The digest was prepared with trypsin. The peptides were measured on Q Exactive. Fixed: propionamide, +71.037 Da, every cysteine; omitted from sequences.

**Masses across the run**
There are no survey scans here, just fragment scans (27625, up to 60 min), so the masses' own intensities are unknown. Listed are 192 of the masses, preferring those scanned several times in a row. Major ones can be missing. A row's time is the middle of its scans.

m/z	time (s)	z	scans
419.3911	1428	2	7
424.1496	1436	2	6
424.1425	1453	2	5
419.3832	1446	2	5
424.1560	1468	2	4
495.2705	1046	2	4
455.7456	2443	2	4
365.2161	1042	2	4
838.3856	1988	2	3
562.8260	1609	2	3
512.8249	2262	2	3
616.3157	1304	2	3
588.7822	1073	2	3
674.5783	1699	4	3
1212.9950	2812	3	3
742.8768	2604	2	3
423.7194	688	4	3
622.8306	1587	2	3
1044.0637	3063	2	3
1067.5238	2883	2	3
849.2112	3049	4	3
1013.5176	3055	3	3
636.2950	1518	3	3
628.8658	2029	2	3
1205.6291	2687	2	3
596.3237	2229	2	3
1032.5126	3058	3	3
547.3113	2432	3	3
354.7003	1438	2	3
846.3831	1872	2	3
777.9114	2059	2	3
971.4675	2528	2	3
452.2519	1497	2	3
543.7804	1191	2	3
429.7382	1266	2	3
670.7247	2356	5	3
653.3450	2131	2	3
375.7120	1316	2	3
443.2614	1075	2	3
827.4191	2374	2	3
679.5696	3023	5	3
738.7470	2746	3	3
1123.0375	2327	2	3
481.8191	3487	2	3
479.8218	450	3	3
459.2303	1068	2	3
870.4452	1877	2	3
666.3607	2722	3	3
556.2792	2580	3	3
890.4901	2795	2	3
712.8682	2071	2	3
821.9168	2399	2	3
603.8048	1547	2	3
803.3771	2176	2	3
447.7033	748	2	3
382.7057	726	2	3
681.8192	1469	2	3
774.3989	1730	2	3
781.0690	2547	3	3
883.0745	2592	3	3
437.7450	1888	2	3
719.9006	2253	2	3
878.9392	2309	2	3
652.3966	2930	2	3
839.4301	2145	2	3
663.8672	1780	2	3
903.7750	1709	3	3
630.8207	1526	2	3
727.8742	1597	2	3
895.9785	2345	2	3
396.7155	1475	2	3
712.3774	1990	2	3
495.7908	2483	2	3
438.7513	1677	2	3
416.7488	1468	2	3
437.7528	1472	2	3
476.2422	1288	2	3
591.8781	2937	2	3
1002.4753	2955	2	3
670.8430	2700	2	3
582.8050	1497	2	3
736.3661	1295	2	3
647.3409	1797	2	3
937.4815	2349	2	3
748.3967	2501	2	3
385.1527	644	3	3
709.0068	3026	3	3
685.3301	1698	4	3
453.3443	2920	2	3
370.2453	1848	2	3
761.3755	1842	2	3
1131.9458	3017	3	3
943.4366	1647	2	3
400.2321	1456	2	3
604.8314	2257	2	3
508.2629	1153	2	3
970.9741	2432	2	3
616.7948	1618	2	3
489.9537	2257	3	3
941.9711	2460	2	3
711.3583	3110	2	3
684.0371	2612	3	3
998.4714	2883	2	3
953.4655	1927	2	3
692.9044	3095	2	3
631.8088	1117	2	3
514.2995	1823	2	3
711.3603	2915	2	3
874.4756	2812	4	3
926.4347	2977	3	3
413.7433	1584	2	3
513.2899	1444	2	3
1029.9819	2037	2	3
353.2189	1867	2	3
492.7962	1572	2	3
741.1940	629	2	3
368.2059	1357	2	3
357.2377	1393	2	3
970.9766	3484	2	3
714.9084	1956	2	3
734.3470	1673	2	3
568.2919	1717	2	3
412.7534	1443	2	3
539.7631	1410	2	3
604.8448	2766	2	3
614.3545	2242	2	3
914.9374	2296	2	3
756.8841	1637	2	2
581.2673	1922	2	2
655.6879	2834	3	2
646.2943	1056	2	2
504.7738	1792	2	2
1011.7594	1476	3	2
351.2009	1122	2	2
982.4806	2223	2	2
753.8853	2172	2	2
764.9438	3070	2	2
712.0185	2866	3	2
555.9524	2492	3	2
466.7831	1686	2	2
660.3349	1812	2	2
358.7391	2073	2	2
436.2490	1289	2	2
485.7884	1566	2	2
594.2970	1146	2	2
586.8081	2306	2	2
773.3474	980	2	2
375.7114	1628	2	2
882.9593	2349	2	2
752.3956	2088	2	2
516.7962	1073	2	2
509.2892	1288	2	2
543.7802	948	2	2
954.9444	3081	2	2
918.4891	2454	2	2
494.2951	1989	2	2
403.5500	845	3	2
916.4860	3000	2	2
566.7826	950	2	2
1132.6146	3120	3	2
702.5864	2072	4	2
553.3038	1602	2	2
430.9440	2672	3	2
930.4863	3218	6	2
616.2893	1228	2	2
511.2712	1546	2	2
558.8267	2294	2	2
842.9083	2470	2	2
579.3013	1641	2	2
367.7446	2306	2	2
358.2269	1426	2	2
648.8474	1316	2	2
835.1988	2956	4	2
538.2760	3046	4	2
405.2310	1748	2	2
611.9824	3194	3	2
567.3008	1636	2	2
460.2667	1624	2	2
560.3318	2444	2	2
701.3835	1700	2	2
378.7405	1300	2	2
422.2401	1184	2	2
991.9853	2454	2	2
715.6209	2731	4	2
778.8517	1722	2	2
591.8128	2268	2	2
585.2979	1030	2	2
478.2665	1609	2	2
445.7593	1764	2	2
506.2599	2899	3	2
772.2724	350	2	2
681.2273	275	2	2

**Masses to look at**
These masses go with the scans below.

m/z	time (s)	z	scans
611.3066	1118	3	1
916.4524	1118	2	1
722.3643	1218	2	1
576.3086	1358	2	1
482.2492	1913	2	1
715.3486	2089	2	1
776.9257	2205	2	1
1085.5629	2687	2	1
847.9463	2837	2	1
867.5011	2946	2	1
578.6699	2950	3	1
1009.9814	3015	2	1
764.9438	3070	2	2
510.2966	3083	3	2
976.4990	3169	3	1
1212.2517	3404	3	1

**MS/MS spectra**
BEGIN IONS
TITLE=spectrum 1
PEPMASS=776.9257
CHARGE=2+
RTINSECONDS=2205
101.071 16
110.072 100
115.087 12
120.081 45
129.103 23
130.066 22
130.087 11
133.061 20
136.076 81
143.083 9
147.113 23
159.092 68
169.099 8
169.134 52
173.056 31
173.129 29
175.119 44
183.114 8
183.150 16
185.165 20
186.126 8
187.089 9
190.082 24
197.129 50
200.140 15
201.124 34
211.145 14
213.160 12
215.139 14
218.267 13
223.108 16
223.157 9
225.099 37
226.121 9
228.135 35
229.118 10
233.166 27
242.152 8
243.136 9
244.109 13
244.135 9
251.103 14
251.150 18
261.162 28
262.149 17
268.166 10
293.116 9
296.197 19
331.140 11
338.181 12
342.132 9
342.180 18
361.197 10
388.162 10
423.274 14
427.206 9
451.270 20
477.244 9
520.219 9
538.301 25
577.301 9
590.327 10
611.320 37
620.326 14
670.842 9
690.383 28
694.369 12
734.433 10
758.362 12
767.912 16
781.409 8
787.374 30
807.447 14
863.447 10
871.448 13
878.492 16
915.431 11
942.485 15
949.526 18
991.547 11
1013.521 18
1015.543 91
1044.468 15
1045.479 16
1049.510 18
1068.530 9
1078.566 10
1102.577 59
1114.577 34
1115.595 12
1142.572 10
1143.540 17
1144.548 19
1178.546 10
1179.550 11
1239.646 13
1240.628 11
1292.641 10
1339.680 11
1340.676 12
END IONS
First choice: SLLHSPIDLSVESR (firm)
Labelled peaks: H immonium at 110.072, a2 at 173.129, y1 at 175.119, b2-H2O at 183.114, b2 at 201.124, y2 at 262.149, b3-H2O at 296.197, LHS internal at 338.181, a4 at 423.274, b4 at 451.270, b5 at 538.301, y5 at 577.301, y11-H2O^2 at 611.320, y11^2 at 620.326, y6 at 690.383, p-H2O^2 at 767.912, b8 at 863.447, y9 at 1015.543, y10 at 1102.577, y11 at 1239.646

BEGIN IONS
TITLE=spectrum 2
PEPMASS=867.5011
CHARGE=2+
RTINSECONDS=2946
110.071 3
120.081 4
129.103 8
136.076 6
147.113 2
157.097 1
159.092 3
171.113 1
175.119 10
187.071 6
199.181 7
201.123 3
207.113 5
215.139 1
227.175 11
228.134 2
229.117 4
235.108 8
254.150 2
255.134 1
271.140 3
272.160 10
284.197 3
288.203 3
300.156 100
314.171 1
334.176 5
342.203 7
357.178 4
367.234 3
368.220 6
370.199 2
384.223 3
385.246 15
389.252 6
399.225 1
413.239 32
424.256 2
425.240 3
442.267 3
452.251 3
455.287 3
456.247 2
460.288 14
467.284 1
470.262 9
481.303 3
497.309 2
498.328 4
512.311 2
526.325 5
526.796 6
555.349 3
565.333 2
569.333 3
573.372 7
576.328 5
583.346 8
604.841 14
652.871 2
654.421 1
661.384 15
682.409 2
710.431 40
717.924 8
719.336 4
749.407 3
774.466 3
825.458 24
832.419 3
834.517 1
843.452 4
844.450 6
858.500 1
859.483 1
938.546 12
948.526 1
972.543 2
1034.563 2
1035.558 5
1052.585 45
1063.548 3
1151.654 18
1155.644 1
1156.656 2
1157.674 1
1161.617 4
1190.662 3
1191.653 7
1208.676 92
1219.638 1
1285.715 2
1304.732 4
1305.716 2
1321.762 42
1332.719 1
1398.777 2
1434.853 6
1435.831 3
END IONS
First choice: ADLLLGVNIDHIATLR (firm)
Labelled peaks: H immonium at 110.071, GV-CO internal at 129.103, GV internal at 157.097, LG internal at 171.113, y1 at 175.119, b2 at 187.071, LL-CO internal at 199.181, DL-CO internal at 201.123, TL internal at 215.139, LL internal at 227.175, NI internal at 228.134, DL internal at 229.117, GVN internal at 271.140, a3 at 272.160, LLG internal at 284.197, y2 at 288.203, b3 at 300.156, DLL internal at 342.203, LGVN internal at 384.223, a4 at 385.246, y3 at 389.252, b4 at 413.239, DLLL internal at 455.287, y4 at 460.288, a5 at 498.328, b5 at 526.325, y9^2 at 526.796, a6 at 555.349, b6-H2O at 565.333, y5 at 573.372, y10^2 at 576.328, b6 at 583.346, y11^2 at 604.841, y12-NH3^2 at 652.871, a7 at 654.421, y12^2 at 661.384, b7 at 682.409, y6 at 710.431, y13^2 at 717.924, y14^2 at 774.466, y7 at 825.458, p-H2O^2 at 858.500, y8 at 938.546, y9-NH3 at 1035.558, y9 at 1052.585, y10 at 1151.654, b11 at 1161.617, y11-H2O at 1190.662, y11-NH3 at 1191.653, y11 at 1208.676, y12-NH3 at 1304.732, y12 at 1321.762, y13 at 1434.853

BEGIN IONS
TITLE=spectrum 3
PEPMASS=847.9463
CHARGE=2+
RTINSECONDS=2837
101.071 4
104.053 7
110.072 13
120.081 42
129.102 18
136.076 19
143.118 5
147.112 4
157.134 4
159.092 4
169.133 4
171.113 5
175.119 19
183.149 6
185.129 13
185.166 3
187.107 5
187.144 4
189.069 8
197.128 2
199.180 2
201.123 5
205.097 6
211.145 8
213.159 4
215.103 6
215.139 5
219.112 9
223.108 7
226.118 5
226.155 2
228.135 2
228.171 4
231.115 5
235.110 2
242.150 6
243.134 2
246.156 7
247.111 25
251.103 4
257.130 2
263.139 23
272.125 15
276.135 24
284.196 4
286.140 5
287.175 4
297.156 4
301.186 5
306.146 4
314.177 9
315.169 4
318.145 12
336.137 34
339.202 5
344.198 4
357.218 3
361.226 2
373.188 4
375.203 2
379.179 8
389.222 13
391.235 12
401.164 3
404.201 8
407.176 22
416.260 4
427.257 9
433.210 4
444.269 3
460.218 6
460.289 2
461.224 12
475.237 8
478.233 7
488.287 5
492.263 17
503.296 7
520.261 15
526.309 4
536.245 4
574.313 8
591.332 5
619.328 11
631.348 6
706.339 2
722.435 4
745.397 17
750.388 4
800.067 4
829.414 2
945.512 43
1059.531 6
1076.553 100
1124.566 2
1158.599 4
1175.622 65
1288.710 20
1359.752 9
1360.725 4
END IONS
First choice: MGFALVMVTNQSGIAR (good)
Labelled peaks: Q immonium at 101.071, M immonium at 104.053, F immonium at 120.081, GI-CO internal at 143.118, AL-CO internal at 157.134, GI internal at 171.113, y1 at 175.119, AL internal at 185.129, LV-CO internal at 185.166, b2 at 189.069, VT internal at 201.123, GF internal at 205.097, LV internal at 213.159, FA internal at 219.112, VM internal at 231.115, GIA internal at 242.150, y2 at 246.156, GFA internal at 276.135, ALV internal at 284.196, VTN-H2O internal at 297.156, VTN internal at 315.169, b3 at 336.137, LVM internal at 344.198, a4 at 379.179, b4 at 407.176, y4 at 416.260, a5 at 492.263, y5 at 503.296, b5 at 520.261, a6 at 591.332, b6 at 619.328, y6 at 631.348, y7 at 745.397, y8-NH3 at 829.414, y9 at 945.512, y10-NH3 at 1059.531, y10 at 1076.553, y11-NH3 at 1158.599, y11 at 1175.622, y12 at 1288.710, y13 at 1359.752

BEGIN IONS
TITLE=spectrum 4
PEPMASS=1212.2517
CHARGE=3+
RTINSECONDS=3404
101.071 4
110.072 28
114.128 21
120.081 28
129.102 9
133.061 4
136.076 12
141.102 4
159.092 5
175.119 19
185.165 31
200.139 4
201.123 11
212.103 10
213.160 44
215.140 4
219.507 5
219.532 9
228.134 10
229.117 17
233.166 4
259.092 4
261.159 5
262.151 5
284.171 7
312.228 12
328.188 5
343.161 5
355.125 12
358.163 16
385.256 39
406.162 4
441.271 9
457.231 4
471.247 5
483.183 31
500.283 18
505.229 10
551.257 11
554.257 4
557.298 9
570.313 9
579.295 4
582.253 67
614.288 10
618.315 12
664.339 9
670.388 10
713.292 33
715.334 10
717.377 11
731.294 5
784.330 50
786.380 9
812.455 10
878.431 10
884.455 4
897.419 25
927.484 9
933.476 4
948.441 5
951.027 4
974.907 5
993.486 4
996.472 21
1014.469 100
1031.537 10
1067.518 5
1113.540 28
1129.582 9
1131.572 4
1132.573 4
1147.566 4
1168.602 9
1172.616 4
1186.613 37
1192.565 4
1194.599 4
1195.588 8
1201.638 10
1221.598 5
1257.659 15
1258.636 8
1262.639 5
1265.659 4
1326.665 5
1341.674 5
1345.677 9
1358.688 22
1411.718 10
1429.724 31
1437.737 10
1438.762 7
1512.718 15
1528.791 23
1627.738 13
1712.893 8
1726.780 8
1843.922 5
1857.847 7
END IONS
First choice: IVVEEFLDGEEASFIVMVDGENVVPMATSQDHK (firm)
Labelled peaks: Q immonium at 101.071, H immonium at 110.072, F immonium at 120.081, y1-H2O at 129.102, a2 at 185.165, b2 at 213.160, y2 at 284.171, b3 at 312.228, VVE internal at 328.188, ENV internal at 343.161, VEE internal at 358.163, EEF internal at 406.162, b4 at 441.271, VVEE internal at 457.231, VEEF internal at 505.229, b5 at 570.313, y5 at 614.288, y6 at 715.334, b6 at 717.377, y7 at 786.380, b7-H2O at 812.455, b8-H2O at 927.484, y9 at 1014.469, y10 at 1113.540, y11-H2O at 1194.599, y11-NH3 at 1195.588, y14 at 1512.718, y15 at 1627.738, y17 at 1857.847

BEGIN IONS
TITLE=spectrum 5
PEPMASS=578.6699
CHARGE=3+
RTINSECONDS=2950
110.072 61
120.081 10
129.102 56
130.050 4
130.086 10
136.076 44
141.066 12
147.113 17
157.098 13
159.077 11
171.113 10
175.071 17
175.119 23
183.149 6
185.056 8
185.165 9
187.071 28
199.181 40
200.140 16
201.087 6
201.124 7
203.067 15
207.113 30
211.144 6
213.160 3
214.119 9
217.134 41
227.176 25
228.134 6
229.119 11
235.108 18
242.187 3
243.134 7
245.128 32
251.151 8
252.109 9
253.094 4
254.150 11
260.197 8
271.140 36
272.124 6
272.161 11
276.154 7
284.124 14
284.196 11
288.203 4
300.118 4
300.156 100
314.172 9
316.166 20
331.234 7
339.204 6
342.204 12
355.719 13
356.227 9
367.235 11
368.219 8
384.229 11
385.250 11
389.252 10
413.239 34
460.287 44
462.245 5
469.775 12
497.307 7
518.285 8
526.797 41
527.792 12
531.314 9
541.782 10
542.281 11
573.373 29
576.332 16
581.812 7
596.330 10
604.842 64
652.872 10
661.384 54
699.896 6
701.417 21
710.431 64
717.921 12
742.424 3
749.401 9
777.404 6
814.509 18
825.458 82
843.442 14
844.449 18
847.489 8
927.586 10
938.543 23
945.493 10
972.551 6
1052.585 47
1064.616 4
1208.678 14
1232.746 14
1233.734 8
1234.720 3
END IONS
Same neutral mass as scan 2, in a different charge state and at about the same time. Shared peaks include scan 2's y8, y9, y9^2, y10^2, y11, y11^2, y12^2 and y13^2.
First choice: ADLLLGVNIDHIATLR (firm)
Labelled peaks: H immonium at 110.072, GV-CO internal at 129.102, GV internal at 157.098, a2 at 159.077, LG internal at 171.113, y1 at 175.119, b2 at 187.071, LL-CO internal at 199.181, NI-CO internal at 200.140, DL-CO internal at 201.124, VN internal at 214.119, LL internal at 227.176, NI internal at 228.134, DL internal at 229.119, HI internal at 251.151, DH internal at 253.094, GVN internal at 271.140, a3 at 272.161, LLG internal at 284.196, y2 at 288.203, b3 at 300.156, DLL internal at 342.204, y6^2 at 355.719, y3 at 389.252, b4 at 413.239, y4 at 460.287, y8^2 at 469.775, y9-NH3^2 at 518.285, y9^2 at 526.797, y5 at 573.373, y10^2 at 576.332, y11-NH3^2 at 596.330, y11^2 at 604.842, y12-NH3^2 at 652.872, y12^2 at 661.384, y6 at 710.431, y13^2 at 717.921, y7 at 825.458, y8 at 938.543, y9 at 1052.585, y11 at 1208.678
Probably co-isolated: DSVPFAPLHNPAHLIGIAEALK (4+), giving y1 at 147.113, b2 at 203.067, y2 at 260.197, y3 at 331.234, y5 at 531.314, y7 at 701.417, y8 at 814.509, y9 at 927.586

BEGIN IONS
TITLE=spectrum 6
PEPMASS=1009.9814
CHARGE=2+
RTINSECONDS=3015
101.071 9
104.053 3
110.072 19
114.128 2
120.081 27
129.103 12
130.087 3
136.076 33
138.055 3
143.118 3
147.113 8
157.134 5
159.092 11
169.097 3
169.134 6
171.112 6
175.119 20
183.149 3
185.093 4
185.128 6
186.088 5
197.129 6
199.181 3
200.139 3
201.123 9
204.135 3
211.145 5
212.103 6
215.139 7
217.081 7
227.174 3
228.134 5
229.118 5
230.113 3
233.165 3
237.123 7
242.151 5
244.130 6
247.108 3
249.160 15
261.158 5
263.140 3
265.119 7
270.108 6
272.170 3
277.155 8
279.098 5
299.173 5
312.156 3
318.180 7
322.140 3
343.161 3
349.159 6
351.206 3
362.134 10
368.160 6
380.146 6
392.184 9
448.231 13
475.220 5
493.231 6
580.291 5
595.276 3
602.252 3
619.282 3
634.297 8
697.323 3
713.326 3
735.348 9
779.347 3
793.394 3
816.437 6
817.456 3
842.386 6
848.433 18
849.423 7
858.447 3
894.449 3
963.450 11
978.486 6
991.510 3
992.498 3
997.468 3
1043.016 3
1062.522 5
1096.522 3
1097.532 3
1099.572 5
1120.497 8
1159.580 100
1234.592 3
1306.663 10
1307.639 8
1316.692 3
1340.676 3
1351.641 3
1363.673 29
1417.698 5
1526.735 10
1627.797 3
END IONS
First choice: LYDTYGFPVDLTADVCR (firm)
Labelled peaks: F immonium at 120.081, Y immonium at 136.076, PV-CO internal at 169.134, y1 at 175.119, PV internal at 197.129, DL-CO internal at 201.123, LT internal at 215.139, DT internal at 217.081, DL internal at 229.118, TY-CO internal at 237.123, TY-H2O internal at 247.108, a2 at 249.160, TY internal at 265.119, b2 at 277.155, YD internal at 279.098, PVD internal at 312.156, TYG internal at 322.140, y2 at 349.159, YDT-H2O internal at 362.134, YGF internal at 368.160, YDT internal at 380.146, b3 at 392.184, y3 at 448.231, b4-H2O at 475.220, b4 at 493.231, y10^2 at 580.291, y5 at 634.297, b6 at 713.326, y6 at 735.348, b7-H2O at 842.386, y7 at 848.433, y8 at 963.450, y9 at 1062.522, y10 at 1159.580, y11 at 1306.663, y12 at 1363.673, y13 at 1526.735, y14 at 1627.797

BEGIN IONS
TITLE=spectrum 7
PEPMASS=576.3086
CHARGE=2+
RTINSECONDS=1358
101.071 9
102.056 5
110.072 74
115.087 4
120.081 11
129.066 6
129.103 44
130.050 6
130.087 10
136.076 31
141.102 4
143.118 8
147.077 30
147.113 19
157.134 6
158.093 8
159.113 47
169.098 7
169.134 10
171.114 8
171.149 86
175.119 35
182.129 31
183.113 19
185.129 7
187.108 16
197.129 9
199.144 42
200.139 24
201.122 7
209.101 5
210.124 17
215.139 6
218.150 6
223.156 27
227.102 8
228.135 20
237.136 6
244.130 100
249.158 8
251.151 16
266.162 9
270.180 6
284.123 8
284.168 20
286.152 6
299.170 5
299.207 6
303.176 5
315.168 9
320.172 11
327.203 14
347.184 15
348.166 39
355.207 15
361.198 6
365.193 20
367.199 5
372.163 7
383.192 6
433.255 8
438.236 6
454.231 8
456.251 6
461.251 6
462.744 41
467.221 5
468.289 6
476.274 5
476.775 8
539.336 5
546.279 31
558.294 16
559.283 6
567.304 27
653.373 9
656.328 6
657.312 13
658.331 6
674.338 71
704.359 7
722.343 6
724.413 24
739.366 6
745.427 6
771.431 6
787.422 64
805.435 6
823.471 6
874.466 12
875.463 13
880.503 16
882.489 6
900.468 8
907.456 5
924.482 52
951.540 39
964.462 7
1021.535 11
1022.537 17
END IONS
First choice: QVHIQGWQR (firm)
Labelled peaks: a1 at 101.071, H immonium at 110.072, y1-NH3 at 158.093, y1 at 175.119, a2 at 200.139, b2-H2O at 210.124, b2 at 228.135, y2-NH3 at 286.152, IQG internal at 299.170, y2 at 303.176, b3-H2O at 347.184, b3-NH3 at 348.166, b3 at 365.193, y7-NH3^2 at 454.231, b4-NH3 at 461.251, y7^2 at 462.744, y4 at 546.279, p-H2O^2 at 567.304, y5-NH3 at 657.312, y5 at 674.338, y6 at 787.422, y7-NH3 at 907.456, y7 at 924.482

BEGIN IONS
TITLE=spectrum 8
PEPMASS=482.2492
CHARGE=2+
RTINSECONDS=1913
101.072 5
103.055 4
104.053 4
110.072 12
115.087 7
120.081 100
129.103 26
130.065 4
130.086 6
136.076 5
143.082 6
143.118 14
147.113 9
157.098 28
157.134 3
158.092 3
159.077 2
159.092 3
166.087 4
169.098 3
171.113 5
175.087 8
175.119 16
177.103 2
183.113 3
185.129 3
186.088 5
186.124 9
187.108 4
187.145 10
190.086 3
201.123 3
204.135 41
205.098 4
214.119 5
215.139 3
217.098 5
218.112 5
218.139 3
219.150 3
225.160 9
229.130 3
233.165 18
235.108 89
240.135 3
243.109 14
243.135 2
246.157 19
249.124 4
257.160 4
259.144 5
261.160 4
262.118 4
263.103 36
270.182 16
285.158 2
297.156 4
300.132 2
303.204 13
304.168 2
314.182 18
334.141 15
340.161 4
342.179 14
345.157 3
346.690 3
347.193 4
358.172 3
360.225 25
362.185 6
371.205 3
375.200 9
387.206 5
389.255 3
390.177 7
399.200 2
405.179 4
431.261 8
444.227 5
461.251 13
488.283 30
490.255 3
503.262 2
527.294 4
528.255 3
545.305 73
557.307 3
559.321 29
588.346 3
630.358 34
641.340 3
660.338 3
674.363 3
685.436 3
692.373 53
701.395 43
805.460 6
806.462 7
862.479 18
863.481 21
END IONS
First choice: DFAAAIEAR (firm)
Labelled peaks: F immonium at 120.081, y1-NH3 at 158.092, y1 at 175.119, AAA internal at 214.119, y2-NH3 at 229.130, a2 at 235.108, y2 at 246.157, b2 at 263.103, b3 at 334.141, y3-NH3 at 358.172, y3 at 375.200, b4 at 405.179, y4 at 488.283, y5 at 559.321, y6 at 630.358, y7 at 701.395
Probably co-isolated: VGLFGGAGVGK (2+), giving y1 at 147.113, b2 at 157.098, y2 at 204.135, b3 at 270.182, y3 at 303.204, y4 at 360.225, y5 at 431.261, y7 at 545.305, y8 at 692.373, y9 at 805.460, y10 at 862.479

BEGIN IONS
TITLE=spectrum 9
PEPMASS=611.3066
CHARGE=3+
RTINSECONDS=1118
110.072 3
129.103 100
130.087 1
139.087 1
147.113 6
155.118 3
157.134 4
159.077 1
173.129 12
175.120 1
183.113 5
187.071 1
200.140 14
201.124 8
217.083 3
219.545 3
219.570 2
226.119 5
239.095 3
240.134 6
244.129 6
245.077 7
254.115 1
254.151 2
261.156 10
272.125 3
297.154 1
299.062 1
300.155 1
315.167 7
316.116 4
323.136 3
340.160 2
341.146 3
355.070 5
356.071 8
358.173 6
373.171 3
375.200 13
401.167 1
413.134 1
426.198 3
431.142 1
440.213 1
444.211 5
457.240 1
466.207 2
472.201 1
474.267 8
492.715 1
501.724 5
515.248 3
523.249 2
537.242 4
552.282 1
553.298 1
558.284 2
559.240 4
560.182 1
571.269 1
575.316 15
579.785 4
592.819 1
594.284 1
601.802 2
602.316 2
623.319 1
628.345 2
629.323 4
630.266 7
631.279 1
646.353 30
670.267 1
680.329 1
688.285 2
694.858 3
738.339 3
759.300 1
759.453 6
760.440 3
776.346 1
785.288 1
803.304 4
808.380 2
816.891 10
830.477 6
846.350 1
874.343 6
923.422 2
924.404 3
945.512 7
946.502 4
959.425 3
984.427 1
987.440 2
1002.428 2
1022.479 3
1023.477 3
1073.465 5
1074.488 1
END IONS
First choice: AKDEADEKDAIATVNNK (firm)
Labelled peaks: y1-H2O at 129.103, y1-NH3 at 130.087, y1 at 147.113, AD-CO internal at 159.077, TV-CO internal at 173.129, b2-NH3 at 183.113, AD internal at 187.071, b2 at 200.140, TV internal at 201.124, DE-CO internal at 217.083, y2-NH3 at 244.129, DE internal at 245.077, y2 at 261.156, b3-H2O at 297.154, DAI internal at 300.155, b3 at 315.167, DEA internal at 316.116, y3-NH3 at 358.173, KDE internal at 373.171, y3 at 375.200, b4-H2O at 426.198, DEAD internal at 431.142, b4 at 444.211, y4-NH3 at 457.240, y4 at 474.267, b9-H2O^2 at 492.715, b9^2 at 501.724, b5 at 515.248, b10^2 at 537.242, y5-NH3 at 558.284, y5 at 575.316, y11-H2O^2 at 592.819, y6-H2O at 628.345, y6-NH3 at 629.323, b6 at 630.266, y6 at 646.353, y13^2 at 694.858, y15-NH3^2 at 808.380, y15^2 at 816.891, y8 at 830.477, y9 at 945.512, b9-H2O at 984.427, b9 at 1002.428, b10 at 1073.465

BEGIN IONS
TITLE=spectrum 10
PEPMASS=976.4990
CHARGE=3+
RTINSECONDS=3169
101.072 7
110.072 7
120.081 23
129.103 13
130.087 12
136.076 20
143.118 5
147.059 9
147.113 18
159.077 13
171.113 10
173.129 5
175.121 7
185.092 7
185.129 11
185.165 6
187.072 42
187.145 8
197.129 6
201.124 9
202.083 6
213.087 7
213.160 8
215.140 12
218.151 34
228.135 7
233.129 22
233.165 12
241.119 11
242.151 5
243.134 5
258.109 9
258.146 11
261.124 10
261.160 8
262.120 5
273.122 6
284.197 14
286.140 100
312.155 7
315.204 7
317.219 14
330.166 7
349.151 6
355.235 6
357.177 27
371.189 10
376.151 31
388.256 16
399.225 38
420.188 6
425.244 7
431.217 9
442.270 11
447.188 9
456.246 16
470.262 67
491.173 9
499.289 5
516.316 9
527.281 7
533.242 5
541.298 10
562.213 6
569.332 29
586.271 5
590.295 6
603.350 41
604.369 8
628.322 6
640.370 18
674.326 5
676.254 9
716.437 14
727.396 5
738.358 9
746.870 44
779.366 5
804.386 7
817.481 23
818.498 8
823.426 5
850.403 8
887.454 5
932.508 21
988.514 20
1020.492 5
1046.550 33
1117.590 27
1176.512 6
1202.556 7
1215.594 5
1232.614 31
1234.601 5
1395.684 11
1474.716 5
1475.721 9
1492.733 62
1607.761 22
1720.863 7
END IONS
First choice: unassigned

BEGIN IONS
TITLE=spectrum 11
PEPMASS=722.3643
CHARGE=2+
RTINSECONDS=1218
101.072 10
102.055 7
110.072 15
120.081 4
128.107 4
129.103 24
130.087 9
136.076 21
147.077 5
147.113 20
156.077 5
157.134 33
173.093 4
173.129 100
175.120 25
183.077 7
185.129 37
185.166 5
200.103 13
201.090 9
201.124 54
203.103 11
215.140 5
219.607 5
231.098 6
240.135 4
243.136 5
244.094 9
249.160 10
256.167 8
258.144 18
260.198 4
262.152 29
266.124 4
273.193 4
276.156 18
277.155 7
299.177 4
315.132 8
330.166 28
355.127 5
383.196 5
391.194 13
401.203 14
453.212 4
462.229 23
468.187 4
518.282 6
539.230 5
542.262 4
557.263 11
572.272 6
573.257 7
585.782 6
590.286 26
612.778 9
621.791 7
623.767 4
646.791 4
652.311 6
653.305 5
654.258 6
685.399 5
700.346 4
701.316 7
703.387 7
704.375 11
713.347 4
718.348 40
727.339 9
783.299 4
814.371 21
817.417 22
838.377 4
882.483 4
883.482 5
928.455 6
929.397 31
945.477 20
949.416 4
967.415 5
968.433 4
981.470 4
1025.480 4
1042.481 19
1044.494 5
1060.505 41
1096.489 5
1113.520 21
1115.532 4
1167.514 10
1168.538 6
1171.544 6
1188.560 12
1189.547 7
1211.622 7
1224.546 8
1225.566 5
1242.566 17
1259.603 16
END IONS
First choice: ALAQDQVQQAESR (firm)
Labelled peaks: Q immonium at 101.072, E immonium at 102.055, a2 at 157.134, y1 at 175.120, b2 at 185.129, b3 at 256.167, y2 at 262.152, AQD internal at 315.132, y3 at 391.194, y4 at 462.229, y10-H2O^2 at 585.782, y5 at 590.286, y11-NH3^2 at 621.791, y6-H2O at 700.346, y6-NH3 at 701.316, y6 at 718.348, y7 at 817.417, y8-NH3 at 928.455, y8 at 945.477, y9 at 1060.505, y10-NH3 at 1171.544, y10 at 1188.560, y11-NH3 at 1242.566, y11 at 1259.603

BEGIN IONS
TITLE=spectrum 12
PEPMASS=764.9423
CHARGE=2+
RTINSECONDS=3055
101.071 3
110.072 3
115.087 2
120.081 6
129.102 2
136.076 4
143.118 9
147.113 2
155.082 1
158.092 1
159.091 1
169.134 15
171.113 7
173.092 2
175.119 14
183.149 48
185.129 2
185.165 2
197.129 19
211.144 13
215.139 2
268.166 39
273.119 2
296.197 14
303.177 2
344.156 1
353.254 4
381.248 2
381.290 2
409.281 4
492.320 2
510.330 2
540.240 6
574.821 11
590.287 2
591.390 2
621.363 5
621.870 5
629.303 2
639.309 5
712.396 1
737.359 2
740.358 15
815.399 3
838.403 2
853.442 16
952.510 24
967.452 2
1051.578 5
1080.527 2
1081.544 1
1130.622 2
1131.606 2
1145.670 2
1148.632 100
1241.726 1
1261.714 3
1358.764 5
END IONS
First choice: GLPIPVVITVYSDR (firm)
Labelled peaks: Y immonium at 136.076, a2 at 143.118, y1-NH3 at 158.092, PV-CO internal at 169.134, b2 at 171.113, y1 at 175.119, LP-CO internal at 183.149, PV internal at 197.129, LP internal at 211.144, IT internal at 215.139, b3 at 268.166, y2-NH3 at 273.119, PVV internal at 296.197, a4 at 353.254, b4 at 381.248, IPVV internal at 409.281, PVVIT internal at 510.330, y4 at 540.240, y10^2 at 574.821, y5 at 639.309, y6 at 740.358, y7 at 853.442, y8 at 952.510, y9 at 1051.578, y10-H2O at 1130.622, y10-NH3 at 1131.606, y10 at 1148.632, y11 at 1261.714, y12 at 1358.764
Probably co-isolated: SGQALALAVVNGQLETFSAEQR (3+), giving y2 at 303.177, b4 at 344.156, y5 at 590.287, b8 at 712.396, y6 at 737.359, y7 at 838.403, y8 at 967.452, y9 at 1080.527

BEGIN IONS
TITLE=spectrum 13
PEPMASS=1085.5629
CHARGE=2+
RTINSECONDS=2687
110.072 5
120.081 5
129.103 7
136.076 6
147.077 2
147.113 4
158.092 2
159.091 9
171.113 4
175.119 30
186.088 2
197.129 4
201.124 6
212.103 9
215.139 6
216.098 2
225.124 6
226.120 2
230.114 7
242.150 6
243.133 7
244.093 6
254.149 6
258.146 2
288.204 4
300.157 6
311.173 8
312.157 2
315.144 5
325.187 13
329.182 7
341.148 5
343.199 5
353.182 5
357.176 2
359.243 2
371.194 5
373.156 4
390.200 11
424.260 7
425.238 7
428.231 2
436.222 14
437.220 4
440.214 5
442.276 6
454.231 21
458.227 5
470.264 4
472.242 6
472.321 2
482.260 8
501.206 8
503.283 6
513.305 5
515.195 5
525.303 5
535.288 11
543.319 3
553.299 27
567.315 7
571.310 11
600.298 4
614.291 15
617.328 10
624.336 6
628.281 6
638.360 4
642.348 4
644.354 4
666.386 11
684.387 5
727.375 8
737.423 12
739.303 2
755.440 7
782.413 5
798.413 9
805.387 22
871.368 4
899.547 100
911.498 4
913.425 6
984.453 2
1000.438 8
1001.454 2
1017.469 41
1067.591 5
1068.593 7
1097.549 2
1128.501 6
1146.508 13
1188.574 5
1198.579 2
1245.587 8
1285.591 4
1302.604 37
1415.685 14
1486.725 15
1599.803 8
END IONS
First choice: ELGATVIAIGVEPDGMNINEK (fair) or ELGATVLAIGVEPDGMNINEK (speculative)
I/L variants: identical fragment masses.
Labelled peaks, taking the likeliest candidate: y1-H2O at 129.103, y1 at 147.113, LG internal at 171.113, TV internal at 201.124, GAT-H2O internal at 212.103, a2 at 215.139, NE-CO internal at 216.098, b2-H2O at 225.124, GAT internal at 230.114, LGA internal at 242.150, b2 at 243.133, NE internal at 244.093, y2-H2O at 258.146, b3 at 300.157, GATV internal at 329.182, a4 at 343.199, b4-H2O at 353.182, INE internal at 357.176, b4 at 371.194, y3 at 390.200, b5-H2O at 454.231, b5 at 472.242, y4 at 503.283, PDGMN internal at 515.195, a6 at 543.319, b6-H2O at 553.299, b6 at 571.310, y5-NH3 at 600.298, y11-H2O^2 at 614.291, y5 at 617.328, PDGMNI internal at 628.281, b7-H2O at 666.386, b7 at 684.387, b8-H2O at 737.423, b8 at 755.440, y7 at 805.387, y9-NH3 at 1000.438, y9 at 1017.469, y10-H2O at 1128.501, y10 at 1146.508, y11 at 1245.587, y12-NH3 at 1285.591, y12 at 1302.604, y13 at 1415.685, y14 at 1486.725, y15 at 1599.803

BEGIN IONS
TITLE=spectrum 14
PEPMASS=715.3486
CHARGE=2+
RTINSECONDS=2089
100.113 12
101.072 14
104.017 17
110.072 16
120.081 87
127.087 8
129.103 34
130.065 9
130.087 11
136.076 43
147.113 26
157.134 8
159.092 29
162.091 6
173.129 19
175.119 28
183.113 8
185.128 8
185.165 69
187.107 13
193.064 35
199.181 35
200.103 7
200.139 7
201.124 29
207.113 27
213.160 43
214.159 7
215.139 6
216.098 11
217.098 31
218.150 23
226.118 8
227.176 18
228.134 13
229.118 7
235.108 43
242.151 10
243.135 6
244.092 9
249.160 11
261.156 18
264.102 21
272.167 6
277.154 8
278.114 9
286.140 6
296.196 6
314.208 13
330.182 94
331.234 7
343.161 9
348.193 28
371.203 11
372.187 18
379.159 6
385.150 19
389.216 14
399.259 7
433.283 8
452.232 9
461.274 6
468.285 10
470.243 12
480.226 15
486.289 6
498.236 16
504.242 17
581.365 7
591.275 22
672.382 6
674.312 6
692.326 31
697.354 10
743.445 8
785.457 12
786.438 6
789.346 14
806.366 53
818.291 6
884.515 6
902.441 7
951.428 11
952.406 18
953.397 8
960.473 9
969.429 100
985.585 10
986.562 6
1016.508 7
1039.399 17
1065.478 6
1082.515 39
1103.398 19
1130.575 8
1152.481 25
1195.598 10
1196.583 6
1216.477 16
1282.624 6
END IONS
First choice: FSLLYNTSDQNK (good)
Labelled peaks: Q immonium at 101.072, F immonium at 120.081, y1-H2O at 129.103, y1-NH3 at 130.087, Y immonium at 136.076, y1 at 147.113, SL-CO internal at 173.129, SL-H2O internal at 183.113, LL-CO internal at 199.181, SL internal at 201.124, a2 at 207.113, NT internal at 216.098, b2-H2O at 217.098, LL internal at 227.176, b2 at 235.108, DQ internal at 244.092, LY-CO internal at 249.160, y2 at 261.156, LY internal at 277.154, YN internal at 278.114, SLL-H2O internal at 296.196, SLL internal at 314.208, b3-H2O at 330.182, b3 at 348.193, y3-H2O at 371.203, y3-NH3 at 372.187, YNT internal at 379.159, y3 at 389.216, a4 at 433.283, b4 at 461.274, y4 at 504.242, y5 at 591.275, y6-H2O at 674.312, y6 at 692.326, y7-NH3 at 789.346, y7 at 806.366, y8-NH3 at 952.406, y8 at 969.429, y9-NH3 at 1065.478, y9 at 1082.515, y10 at 1195.598, y11 at 1282.624

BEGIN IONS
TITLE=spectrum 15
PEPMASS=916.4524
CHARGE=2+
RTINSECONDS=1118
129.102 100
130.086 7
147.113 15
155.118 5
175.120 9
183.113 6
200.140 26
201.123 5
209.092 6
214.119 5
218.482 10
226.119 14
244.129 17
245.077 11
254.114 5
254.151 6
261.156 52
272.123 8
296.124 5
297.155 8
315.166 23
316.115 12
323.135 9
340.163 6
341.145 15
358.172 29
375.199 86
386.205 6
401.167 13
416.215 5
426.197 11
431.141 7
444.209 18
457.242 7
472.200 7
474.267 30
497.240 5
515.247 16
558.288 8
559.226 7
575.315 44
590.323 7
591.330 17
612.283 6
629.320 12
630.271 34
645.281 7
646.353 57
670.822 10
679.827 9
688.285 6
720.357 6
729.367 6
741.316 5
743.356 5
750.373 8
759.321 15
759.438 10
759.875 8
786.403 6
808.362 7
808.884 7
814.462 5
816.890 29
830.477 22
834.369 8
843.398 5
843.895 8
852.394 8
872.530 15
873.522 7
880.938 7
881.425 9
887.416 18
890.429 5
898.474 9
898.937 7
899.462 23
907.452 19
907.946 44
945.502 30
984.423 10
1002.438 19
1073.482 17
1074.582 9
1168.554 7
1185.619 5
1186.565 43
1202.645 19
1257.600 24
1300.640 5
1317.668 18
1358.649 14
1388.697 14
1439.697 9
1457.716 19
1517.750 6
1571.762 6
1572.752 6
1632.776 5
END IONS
Same neutral mass as scan 9, at another charge and at about the same time. Shared peaks include that scan's y2, y3, y4, y5, y6, y8, y9 and y15^2.
First choice: AKDEADEKDAIATVNNK (good)
Labelled peaks: y1-H2O at 129.102, y1-NH3 at 130.086, y1 at 147.113, b2-NH3 at 183.113, b2 at 200.140, TV internal at 201.123, VN internal at 214.119, y2-NH3 at 244.129, DE internal at 245.077, y2 at 261.156, b3-H2O at 297.155, b3 at 315.166, DEA internal at 316.115, y3-NH3 at 358.172, y3 at 375.199, ATVN internal at 386.205, a4 at 416.215, b4-H2O at 426.197, DEAD internal at 431.141, b4 at 444.209, y4-NH3 at 457.242, y4 at 474.267, b5-H2O at 497.240, b5 at 515.247, y5-NH3 at 558.288, y5 at 575.315, y6-NH3 at 629.320, b6 at 630.271, y6 at 646.353, b13-H2O^2 at 670.822, b13^2 at 679.827, b14-H2O^2 at 720.357, b14^2 at 729.367, b7-H2O at 741.316, y14-H2O^2 at 750.373, b7 at 759.321, y7 at 759.438, y15^2 at 816.890, y8 at 830.477, b16^2 at 843.398, b16^2+i at 843.895, y16^2 at 880.938, b8 at 887.416, p-H2O^2 at 907.452, p-NH3^2 at 907.946, y9 at 945.502, b9-H2O at 984.423, b9 at 1002.438, b10 at 1073.482, b11-H2O at 1168.554, y11-NH3 at 1185.619, b11 at 1186.565, y11 at 1202.645, b12 at 1257.600, y12-NH3 at 1300.640, y12 at 1317.668, b13 at 1358.649, y13 at 1388.697, b14-H2O at 1439.697, b14 at 1457.716, y14 at 1517.750, b15 at 1571.762, b15+i at 1572.752, y15 at 1632.776

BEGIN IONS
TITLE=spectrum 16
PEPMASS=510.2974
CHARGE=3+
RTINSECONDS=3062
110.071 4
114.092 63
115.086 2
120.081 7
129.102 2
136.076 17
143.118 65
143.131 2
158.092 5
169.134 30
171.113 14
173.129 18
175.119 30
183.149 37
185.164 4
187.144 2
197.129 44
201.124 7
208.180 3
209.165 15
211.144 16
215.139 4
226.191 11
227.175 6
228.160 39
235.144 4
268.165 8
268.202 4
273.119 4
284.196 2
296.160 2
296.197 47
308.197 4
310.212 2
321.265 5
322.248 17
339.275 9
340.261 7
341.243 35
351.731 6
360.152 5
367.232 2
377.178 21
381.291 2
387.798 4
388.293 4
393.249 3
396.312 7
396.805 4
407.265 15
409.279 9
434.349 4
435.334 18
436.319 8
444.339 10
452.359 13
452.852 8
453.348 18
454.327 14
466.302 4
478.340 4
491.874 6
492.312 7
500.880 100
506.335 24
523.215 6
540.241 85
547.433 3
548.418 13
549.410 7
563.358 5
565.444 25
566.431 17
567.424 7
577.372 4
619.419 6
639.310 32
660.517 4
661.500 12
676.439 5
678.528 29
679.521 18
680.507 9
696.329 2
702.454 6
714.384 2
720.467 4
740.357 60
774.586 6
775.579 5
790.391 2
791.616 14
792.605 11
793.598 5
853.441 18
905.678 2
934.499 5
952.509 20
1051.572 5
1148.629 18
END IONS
The same neutral mass as scan 12, in a different charge state and at about the same time. The peaks in common include scan 12's y1, y4, y5, y6, y7, y8, y9 and y10.
First choice: GLPIPVVITVYSDR (firm)
Labelled peaks: Y immonium at 136.076, a2 at 143.118, y1-NH3 at 158.092, b2 at 171.113, y1 at 175.119, b3 at 268.165, y2-NH3 at 273.119, PVV internal at 296.197, PIP internal at 308.197, IPV internal at 310.212, y3-NH3 at 360.152, y3 at 377.178, PIPV internal at 407.265, IPVV internal at 409.279, PIPVV internal at 506.335, y4-NH3 at 523.215, y4 at 540.241, b6 at 577.372, PIPVVI internal at 619.419, y5 at 639.310, b7 at 676.439, y6 at 740.357, y7 at 853.441, y8-H2O at 934.499, y8 at 952.509, y9 at 1051.572, y10 at 1148.629

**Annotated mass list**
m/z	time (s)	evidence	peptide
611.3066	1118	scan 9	AKDEADEKDAIATVNNK
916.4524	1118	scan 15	AKDEADEKDAIATVNNK
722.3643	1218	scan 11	ALAQDQVQQAESR
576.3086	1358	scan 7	QVHIQGWQR
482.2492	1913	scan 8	DFAAAIEAR
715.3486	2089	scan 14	FSLLYNTSDQNK
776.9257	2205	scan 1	SLLHSPIDLSVESR
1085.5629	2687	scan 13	ELGATVIAIGVEPDGMNINEK (I or L uncertain)
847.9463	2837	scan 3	MGFALVMVTNQSGIAR
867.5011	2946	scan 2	ADLLLGVNIDHIATLR
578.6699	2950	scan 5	ADLLLGVNIDHIATLR
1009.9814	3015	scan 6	LYDTYGFPVDLTADVCR
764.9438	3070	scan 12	GLPIPVVITVYSDR
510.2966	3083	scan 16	GLPIPVVITVYSDR
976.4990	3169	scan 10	unassigned
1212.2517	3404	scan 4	IVVEEFLDGEEASFIVMVDGENVVPMATSQDHK